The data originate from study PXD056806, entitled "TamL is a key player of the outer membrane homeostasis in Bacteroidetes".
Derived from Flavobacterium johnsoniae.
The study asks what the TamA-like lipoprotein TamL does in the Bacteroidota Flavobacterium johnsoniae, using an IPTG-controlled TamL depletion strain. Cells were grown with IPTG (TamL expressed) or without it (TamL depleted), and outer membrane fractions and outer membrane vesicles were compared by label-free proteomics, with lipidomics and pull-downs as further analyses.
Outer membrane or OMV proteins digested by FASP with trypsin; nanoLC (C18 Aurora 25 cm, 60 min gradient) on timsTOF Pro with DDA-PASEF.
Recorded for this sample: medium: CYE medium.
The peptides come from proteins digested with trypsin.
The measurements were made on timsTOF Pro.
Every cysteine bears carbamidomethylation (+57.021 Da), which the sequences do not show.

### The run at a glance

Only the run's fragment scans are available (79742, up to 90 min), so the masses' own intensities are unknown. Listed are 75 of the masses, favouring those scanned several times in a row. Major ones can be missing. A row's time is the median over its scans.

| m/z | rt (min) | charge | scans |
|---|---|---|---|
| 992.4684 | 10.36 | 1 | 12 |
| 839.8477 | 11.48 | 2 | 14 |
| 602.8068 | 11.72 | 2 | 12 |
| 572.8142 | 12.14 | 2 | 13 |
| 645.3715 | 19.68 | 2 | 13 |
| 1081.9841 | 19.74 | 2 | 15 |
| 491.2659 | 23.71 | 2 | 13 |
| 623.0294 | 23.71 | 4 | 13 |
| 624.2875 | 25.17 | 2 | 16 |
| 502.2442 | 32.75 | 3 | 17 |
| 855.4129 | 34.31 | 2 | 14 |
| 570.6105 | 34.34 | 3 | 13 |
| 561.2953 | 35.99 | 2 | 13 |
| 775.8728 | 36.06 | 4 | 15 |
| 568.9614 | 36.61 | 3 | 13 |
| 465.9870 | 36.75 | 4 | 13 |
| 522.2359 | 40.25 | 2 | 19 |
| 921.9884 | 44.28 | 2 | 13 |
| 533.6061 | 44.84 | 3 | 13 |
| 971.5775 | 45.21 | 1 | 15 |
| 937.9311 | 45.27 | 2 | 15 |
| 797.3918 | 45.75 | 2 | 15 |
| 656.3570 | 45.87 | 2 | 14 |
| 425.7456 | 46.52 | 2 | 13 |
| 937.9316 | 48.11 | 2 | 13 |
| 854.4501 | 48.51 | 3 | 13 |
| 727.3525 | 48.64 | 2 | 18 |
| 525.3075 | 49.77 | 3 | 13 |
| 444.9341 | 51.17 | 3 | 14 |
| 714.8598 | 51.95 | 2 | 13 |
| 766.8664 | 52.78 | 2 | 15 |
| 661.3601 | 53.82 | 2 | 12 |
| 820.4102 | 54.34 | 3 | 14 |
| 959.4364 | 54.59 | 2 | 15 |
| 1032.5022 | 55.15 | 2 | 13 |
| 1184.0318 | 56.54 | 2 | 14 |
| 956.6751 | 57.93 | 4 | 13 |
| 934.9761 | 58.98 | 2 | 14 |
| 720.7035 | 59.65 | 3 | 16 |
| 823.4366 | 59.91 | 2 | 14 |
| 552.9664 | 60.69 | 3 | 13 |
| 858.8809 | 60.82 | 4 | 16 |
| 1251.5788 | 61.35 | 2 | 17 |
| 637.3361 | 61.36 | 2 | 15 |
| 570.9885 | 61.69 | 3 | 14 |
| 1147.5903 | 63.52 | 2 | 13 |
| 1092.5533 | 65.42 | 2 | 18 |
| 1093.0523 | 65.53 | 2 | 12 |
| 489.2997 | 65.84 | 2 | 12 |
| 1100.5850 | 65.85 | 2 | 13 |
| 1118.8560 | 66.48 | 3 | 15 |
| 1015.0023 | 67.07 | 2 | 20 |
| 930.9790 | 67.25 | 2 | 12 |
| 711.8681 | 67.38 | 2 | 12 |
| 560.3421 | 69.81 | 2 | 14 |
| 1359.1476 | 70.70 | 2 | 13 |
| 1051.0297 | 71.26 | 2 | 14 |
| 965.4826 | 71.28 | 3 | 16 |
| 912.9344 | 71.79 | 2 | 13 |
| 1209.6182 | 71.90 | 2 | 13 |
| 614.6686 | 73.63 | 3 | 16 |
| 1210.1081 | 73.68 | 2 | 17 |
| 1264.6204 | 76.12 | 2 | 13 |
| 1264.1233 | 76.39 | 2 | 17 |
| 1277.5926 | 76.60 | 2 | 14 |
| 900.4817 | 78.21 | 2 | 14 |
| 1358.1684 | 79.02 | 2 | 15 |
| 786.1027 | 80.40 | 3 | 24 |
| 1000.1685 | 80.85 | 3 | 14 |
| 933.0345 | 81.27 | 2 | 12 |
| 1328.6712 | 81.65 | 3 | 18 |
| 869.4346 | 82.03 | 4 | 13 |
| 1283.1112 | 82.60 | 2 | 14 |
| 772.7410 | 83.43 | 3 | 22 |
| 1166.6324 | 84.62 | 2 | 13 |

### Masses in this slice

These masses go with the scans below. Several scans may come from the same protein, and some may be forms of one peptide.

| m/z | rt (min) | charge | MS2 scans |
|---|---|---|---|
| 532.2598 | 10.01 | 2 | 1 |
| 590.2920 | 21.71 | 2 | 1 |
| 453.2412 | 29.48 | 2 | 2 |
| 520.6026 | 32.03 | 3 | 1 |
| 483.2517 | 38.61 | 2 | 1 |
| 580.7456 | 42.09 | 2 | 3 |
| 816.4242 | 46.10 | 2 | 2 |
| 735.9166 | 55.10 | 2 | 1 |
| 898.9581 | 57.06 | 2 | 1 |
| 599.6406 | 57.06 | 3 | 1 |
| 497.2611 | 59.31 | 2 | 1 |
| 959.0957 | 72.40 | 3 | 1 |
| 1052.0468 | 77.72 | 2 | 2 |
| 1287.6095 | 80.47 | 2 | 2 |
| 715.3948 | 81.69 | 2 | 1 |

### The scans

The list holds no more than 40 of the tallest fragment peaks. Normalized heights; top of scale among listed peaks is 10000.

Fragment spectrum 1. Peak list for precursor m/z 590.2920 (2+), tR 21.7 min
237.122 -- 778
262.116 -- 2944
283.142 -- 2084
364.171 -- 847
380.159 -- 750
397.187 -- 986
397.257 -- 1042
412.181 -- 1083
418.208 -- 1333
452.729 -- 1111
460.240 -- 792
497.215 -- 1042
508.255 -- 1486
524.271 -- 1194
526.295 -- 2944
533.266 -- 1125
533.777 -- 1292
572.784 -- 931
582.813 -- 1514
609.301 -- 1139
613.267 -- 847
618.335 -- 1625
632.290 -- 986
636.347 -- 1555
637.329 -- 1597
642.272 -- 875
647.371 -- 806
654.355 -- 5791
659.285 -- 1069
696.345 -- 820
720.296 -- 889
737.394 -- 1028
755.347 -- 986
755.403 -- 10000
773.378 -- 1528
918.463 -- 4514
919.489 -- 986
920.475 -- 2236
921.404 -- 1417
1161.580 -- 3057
Annotation: [(262.116, "b3"), (397.257, "y3"), (412.181, "FYT internal"), (524.271, "y8-H2O++"), (526.295, "y4"), (533.266, "y8++"), (636.347, "y5-H2O"), (637.329, "y5-NH3"), (654.355, "y5"), (737.394, "y6-H2O"), (755.403, "y6"), (918.463, "y7")]
Hits:
1. GGFYTQEHIK	high, 99%
Source protein: beta-N-acetylhexosaminidase (Fjoh_4808, A5FAG5)

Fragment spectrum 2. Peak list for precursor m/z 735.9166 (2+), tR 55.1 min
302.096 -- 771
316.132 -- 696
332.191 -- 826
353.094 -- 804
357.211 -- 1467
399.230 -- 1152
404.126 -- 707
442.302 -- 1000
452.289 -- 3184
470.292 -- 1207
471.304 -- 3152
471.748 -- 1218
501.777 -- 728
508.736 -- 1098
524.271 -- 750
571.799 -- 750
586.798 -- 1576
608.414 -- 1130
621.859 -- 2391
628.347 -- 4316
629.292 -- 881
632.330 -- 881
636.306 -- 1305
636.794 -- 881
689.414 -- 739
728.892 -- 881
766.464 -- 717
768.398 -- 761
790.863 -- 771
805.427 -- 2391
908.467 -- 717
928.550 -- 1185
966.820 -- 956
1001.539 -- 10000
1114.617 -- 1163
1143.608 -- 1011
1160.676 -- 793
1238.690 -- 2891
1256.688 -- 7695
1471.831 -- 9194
Annotation: [(357.211, "b3"), (442.302, "a4"), (452.289, "b4-H2O"), (470.292, "b4"), (621.859, "y11++"), (805.427, "y7"), (1001.539, "y9"), (1114.617, "y10")]
Hits:
1. VEKLPVAVWNTSK	fairly high, 90%
Source protein: beta-N-acetylhexosaminidase (Fjoh_4808, A5FAG5)

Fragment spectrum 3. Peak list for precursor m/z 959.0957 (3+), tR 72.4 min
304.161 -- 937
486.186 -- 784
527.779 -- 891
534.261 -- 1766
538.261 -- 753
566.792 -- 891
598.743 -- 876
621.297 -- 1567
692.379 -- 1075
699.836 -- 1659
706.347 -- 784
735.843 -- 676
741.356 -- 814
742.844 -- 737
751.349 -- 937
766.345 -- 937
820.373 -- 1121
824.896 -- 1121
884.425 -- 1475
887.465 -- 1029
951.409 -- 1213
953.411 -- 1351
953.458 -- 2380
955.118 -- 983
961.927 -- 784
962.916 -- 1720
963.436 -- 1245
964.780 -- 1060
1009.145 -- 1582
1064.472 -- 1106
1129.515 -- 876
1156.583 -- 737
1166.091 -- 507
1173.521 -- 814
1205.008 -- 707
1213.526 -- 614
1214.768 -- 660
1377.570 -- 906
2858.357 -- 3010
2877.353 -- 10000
Annotation: [(304.161, "y2"), (534.261, "y4"), (598.743, "y10-NH3++"), (699.836, "b12++"), (741.356, "b13-H2O++"), (820.373, "y7"), (951.409, "y8"), (953.411, "prec-NH3+++"), (953.458, "b8"), (961.927, "y16++"), (962.916, "b16++"), (1213.526, "y10")]
Hits:
1. KGYQTIMMPGQYTYFDMAQSETER	fairly high, 90%
Source protein: beta-N-acetylhexosaminidase (Fjoh_4808, A5FAG5)

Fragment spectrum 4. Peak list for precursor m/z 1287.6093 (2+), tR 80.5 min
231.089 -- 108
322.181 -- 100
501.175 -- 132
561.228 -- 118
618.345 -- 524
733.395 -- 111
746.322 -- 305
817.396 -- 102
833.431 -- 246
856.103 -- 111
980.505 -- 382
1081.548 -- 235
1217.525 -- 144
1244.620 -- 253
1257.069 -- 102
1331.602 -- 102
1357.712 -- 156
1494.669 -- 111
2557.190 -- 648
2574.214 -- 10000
Annotation: [(561.228, "b5"), (618.345, "y6"), (746.322, "b7"), (833.431, "y8"), (980.505, "y9"), (1081.548, "y10"), (1217.525, "b11"), (1244.620, "y11"), (1357.712, "y12"), (2574.214, "prec")]
Hits:
1. TDIACANGDWILYTFTNPVTSSK	fairly high, 90%
Source protein: beta-N-acetylhexosaminidase (Fjoh_4808, A5FAG5)

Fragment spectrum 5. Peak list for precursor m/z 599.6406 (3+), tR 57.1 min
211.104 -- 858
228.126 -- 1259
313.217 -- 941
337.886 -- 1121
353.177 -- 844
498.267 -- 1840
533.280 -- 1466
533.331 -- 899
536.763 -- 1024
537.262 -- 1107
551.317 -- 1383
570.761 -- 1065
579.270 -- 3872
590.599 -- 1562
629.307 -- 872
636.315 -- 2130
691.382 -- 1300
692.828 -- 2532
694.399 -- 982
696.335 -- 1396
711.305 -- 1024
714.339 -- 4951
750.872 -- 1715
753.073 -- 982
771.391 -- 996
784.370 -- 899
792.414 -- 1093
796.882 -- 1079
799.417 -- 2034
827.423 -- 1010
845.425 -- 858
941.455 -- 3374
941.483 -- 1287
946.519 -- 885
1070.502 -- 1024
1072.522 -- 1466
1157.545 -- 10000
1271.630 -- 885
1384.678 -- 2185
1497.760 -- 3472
Annotation: [(498.267, "y4"), (570.761, "y10-NH3++"), (579.270, "y10++"), (692.828, "y12++"), (696.335, "y6-H2O"), (714.339, "y6"), (827.423, "y7"), (941.455, "y8"), (1070.502, "y9"), (1157.545, "y10"), (1384.678, "y12"), (1497.760, "y13")]
Hits:
1. AEVLNISENISEHVDK	high, 99%
Source protein: beta-N-acetylhexosaminidase (Fjoh_4808, A5FAG5)

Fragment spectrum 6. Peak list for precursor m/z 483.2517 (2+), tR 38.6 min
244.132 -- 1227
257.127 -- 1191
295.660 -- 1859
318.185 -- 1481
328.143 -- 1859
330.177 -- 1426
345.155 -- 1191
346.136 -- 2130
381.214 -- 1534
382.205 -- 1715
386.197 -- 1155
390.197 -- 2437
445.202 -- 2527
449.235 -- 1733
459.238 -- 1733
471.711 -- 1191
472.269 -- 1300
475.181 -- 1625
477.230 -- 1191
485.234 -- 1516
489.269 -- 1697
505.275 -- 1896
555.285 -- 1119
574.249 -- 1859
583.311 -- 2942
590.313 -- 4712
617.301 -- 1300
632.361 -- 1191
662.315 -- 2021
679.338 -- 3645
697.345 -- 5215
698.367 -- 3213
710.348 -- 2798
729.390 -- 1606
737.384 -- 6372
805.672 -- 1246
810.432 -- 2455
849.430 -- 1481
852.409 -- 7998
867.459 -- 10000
Annotation: [(244.132, "y2-NH3"), (295.660, "y5++"), (390.197, "y3"), (449.235, "a4"), (477.230, "b4"), (489.269, "y4"), (590.313, "y5"), (737.384, "y6"), (852.409, "y7")]
Hits:
1. LDFTVENK	high, 99%
Source protein: beta-N-acetylhexosaminidase (Fjoh_4808, A5FAG5)

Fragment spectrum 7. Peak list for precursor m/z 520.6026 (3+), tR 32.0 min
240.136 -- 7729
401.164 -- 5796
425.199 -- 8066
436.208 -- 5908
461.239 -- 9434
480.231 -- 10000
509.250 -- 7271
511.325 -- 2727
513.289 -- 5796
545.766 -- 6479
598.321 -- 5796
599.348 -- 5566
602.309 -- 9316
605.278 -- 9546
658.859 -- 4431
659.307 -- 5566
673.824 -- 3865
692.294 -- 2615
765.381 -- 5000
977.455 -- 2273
Annotation: [(480.231, "y8-H2O++"), (545.766, "y9++"), (602.309, "y10++"), (605.278, "y5"), (658.859, "y11++"), (977.455, "y8")]
Hits:
1. NELLLEKDETAER	fairly high, 90%
Source protein: Cyclic nucleotide-binding protein (Fjoh_3217, A5FEX7)

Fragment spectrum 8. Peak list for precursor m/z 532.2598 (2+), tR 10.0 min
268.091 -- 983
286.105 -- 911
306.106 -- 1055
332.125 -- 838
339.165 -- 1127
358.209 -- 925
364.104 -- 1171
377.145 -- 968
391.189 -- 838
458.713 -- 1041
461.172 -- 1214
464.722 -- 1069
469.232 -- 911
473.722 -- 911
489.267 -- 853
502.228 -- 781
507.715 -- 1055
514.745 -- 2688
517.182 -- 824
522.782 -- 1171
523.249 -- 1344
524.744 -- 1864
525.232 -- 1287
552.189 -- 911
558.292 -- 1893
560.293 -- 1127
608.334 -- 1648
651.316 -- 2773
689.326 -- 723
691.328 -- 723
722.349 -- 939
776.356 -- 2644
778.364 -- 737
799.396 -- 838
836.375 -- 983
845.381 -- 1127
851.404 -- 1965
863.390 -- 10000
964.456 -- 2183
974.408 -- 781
Annotation: [(332.125, "MAE internal"), (358.209, "y3"), (469.232, "y4-H2O"), (473.722, "y9-H2O++"), (523.249, "prec-H2O++"), (558.292, "y5"), (689.326, "y6"), (776.356, "y7"), (845.381, "y8-H2O"), (863.390, "y8"), (964.456, "y9")]
Hits:
1. VTSSMAENPK	high, 99%
Source protein: beta-N-acetylhexosaminidase (Fjoh_4808, A5FAG5)

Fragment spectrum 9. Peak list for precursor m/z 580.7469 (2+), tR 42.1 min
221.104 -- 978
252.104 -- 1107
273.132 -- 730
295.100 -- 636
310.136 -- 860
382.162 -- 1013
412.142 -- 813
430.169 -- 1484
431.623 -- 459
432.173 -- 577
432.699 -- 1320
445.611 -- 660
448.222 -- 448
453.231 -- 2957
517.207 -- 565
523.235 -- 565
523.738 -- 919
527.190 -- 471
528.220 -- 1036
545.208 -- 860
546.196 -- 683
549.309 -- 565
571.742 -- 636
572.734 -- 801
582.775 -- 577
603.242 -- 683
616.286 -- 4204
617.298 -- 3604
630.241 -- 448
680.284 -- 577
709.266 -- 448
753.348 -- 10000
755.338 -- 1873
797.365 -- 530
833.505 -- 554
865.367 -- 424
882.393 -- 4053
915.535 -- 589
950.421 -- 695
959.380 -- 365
Annotation: [(432.173, "HYM internal"), (432.699, "y6-H2O++"), (453.231, "y3"), (517.207, "a4"), (523.235, "y7++"), (527.190, "b4-H2O"), (545.208, "b4"), (571.742, "prec-H2O++"), (616.286, "y4"), (753.348, "y5"), (865.367, "y6-NH3"), (882.393, "y6")]
Hits:
1. DYEHYMFR	high, 99%
Source protein: beta-N-acetylhexosaminidase (Fjoh_4808, A5FAG5)

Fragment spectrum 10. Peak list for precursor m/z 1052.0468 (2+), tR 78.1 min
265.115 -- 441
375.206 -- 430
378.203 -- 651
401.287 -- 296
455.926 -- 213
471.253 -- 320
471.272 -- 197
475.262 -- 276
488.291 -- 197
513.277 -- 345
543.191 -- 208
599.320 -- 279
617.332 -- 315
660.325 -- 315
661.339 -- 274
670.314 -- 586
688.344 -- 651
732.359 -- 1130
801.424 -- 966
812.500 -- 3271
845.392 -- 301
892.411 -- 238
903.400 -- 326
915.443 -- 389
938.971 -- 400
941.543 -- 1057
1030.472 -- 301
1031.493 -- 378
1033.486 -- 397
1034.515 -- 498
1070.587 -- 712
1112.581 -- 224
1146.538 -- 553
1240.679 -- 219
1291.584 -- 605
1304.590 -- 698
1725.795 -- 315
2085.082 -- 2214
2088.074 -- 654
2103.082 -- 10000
Annotation: [(375.206, "b3"), (401.287, "y3"), (471.253, "b4-NH3"), (471.272, "y9++"), (488.291, "b4"), (599.320, "b5-H2O"), (617.332, "b5"), (732.359, "b6"), (812.500, "y8"), (845.392, "b7-H2O"), (903.400, "b8-NH3"), (941.543, "y9"), (1033.486, "b9"), (1070.587, "y10"), (1240.679, "y12"), (1291.584, "b11"), (2103.082, "prec")]
Hits:
1. QVFLEDMGLEEPGASVLIR	high, 99%
Source protein: Ribosome-binding ATPase YchF (ychF, A5FH20)
Further peaks fit a co-eluting peptide: TYLYFICIDDPEVNVSR, charge 2, m/z 1052.51; its peaks: b3 378.203, y4 475.262, b6 801.424, b10 1304.590

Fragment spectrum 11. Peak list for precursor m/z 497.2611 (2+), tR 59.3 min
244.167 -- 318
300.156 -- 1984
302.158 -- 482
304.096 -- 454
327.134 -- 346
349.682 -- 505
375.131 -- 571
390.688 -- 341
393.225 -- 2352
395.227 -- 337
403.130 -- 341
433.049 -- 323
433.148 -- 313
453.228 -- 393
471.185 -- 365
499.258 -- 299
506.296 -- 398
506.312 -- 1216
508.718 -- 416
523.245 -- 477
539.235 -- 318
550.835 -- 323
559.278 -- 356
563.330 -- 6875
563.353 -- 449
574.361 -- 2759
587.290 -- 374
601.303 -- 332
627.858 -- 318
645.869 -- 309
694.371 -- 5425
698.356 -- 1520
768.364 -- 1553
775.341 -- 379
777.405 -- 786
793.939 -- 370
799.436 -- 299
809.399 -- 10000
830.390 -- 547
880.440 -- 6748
Annotation: [(300.156, "b3"), (304.096, "DMG internal"), (375.131, "ADMG internal"), (393.225, "y3"), (506.312, "y4"), (563.330, "y5"), (601.303, "b6"), (694.371, "y6"), (809.399, "y7"), (880.440, "y8")]
Hits:
1. LADMGIAFR	high, 99%
Source protein: beta-N-acetylhexosaminidase (Fjoh_4808, A5FAG5)

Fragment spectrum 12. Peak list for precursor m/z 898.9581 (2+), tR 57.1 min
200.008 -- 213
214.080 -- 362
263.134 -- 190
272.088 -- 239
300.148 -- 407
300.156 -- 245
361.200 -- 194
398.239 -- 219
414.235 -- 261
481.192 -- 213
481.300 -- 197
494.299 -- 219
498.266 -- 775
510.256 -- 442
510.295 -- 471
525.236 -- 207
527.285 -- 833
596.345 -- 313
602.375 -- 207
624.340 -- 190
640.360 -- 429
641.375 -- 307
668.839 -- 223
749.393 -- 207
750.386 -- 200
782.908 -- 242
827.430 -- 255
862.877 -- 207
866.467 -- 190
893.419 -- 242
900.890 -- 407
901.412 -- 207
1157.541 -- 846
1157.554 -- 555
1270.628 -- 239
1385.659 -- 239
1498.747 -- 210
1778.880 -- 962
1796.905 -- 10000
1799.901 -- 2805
Same neutral mass as scan 5, at another charge and at about the same time. The peaks in common include scan 5's y4, y7 and y10.
Annotation: [(300.156, "b3"), (498.266, "y4"), (510.256, "b5-NH3"), (527.285, "b5"), (640.360, "b6"), (749.393, "y13++"), (827.430, "y7"), (1157.541, "y10"), (1270.628, "y11"), (1796.905, "prec")]
Hits:
1. AEVLNISENISEHVDK	fairly high, 90%
Source protein: beta-N-acetylhexosaminidase (Fjoh_4808, A5FAG5)

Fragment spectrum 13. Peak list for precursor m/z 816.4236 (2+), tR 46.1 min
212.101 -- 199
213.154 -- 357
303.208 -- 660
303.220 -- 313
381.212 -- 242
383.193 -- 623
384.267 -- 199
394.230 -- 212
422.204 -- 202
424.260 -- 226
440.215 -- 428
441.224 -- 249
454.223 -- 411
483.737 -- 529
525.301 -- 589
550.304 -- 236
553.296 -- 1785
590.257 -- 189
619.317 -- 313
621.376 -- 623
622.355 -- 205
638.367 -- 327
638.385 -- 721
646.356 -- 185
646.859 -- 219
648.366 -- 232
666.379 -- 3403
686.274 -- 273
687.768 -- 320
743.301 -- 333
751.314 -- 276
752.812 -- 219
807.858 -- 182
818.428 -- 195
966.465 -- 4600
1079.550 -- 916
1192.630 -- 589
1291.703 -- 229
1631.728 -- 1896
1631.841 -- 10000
Annotation: [(212.101, "b3"), (383.193, "PGEV internal"), (422.204, "b5-H2O"), (440.215, "b5"), (483.737, "y9++"), (525.301, "a6"), (553.296, "b6"), (619.317, "y6"), (638.385, "a7"), (646.356, "y12++"), (646.859, "y12++ isotope"), (648.366, "b7-H2O"), (666.379, "b7"), (966.465, "y9"), (1079.550, "y10"), (1192.630, "y11"), (1291.703, "y12"), (1631.841, "prec")]
Hits:
1. GPGEVLLPSYGSGDKR	fairly high, 90%
Source protein: beta-N-acetylhexosaminidase (Fjoh_4808, A5FAG5)

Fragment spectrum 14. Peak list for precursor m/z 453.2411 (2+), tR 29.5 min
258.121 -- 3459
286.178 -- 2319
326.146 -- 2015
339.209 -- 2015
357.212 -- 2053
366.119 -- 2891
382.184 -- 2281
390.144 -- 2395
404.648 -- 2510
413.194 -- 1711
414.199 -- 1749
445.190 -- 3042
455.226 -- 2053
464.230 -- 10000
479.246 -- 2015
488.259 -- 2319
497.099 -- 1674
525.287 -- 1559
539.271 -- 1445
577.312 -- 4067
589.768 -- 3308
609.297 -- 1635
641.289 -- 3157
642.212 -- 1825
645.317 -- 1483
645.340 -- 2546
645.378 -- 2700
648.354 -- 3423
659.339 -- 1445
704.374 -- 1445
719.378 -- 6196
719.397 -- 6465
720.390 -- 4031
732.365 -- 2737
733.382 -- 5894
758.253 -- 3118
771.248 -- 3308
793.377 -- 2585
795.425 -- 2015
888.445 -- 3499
Annotation: [(258.121, "b2"), (357.212, "AAIT internal"), (464.230, "y4"), (525.287, "b5-H2O"), (577.312, "y5"), (648.354, "y6"), (719.397, "y7")]
Hits:
1. WAAITDTK	high, 99%
Source protein: beta-N-acetylhexosaminidase (Fjoh_4808, A5FAG5)

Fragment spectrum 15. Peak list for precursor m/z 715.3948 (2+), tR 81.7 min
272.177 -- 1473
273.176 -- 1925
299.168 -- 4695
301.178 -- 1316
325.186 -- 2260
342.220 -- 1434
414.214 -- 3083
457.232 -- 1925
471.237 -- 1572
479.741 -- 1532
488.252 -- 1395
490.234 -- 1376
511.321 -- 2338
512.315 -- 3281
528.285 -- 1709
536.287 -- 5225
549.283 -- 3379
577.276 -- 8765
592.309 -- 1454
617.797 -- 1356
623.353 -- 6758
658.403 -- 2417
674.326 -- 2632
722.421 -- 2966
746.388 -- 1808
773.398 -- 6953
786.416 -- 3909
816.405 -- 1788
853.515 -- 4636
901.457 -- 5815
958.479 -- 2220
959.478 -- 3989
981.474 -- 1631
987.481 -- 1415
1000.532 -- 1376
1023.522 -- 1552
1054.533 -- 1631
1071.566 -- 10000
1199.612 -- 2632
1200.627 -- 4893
Annotation: [(272.177, "a2"), (325.186, "PVQ internal"), (414.214, "b3"), (488.252, "LNYP internal"), (549.283, "a4"), (577.276, "b4"), (623.353, "PVQGLQ internal"), (674.326, "b5"), (773.398, "b6"), (853.515, "y8"), (901.457, "b7"), (958.479, "b8"), (1054.533, "b9-NH3"), (1071.566, "b9"), (1199.612, "b10")]
Hits:
1. WLNYPVQGLQVL	high, 99%
Source protein: TonB-dependent receptor (Fjoh_2248, A5FHN6)

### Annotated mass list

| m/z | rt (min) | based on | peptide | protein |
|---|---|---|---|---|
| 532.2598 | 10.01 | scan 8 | VTSSMAENPK | beta-N-acetylhexosaminidase (A5FAG5) |
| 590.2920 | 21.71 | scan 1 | GGFYTQEHIK | beta-N-acetylhexosaminidase (A5FAG5) |
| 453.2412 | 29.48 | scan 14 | WAAITDTK | beta-N-acetylhexosaminidase (A5FAG5) |
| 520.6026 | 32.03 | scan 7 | NELLLEKDETAER | Cyclic nucleotide-binding protein (A5FEX7) |
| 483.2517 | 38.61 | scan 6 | LDFTVENK | beta-N-acetylhexosaminidase (A5FAG5) |
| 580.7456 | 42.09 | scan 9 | DYEHYMFR | beta-N-acetylhexosaminidase (A5FAG5) |
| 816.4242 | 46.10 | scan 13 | GPGEVLLPSYGSGDKR | beta-N-acetylhexosaminidase (A5FAG5) |
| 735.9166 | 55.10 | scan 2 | VEKLPVAVWNTSK | beta-N-acetylhexosaminidase (A5FAG5) |
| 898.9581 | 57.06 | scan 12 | AEVLNISENISEHVDK | beta-N-acetylhexosaminidase (A5FAG5) |
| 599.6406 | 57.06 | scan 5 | AEVLNISENISEHVDK | beta-N-acetylhexosaminidase (A5FAG5) |
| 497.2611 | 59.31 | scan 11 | LADMGIAFR | beta-N-acetylhexosaminidase (A5FAG5) |
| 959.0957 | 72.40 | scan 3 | KGYQTIMMPGQYTYFDMAQSETER | beta-N-acetylhexosaminidase (A5FAG5) |
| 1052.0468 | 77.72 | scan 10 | QVFLEDMGLEEPGASVLIR | ychF |
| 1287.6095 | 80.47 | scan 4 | TDIACANGDWILYTFTNPVTSSK | beta-N-acetylhexosaminidase (A5FAG5) |
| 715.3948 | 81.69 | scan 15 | WLNYPVQGLQVL | TonB-dependent receptor (A5FHN6) |

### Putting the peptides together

- Scans 1, 2, 3, 4, 5, 6, 8, 9, 11, 12, 13 and 14: 11 peptides of beta-N-acetylhexosaminidase (Fjoh_4808, A5FAG5). These scans cover residues 213-228, 230-239, 403-426, 430-437, 516-524, 572-579, 593-621, 683-690, 713-722 and 739-761 of its 834 residues.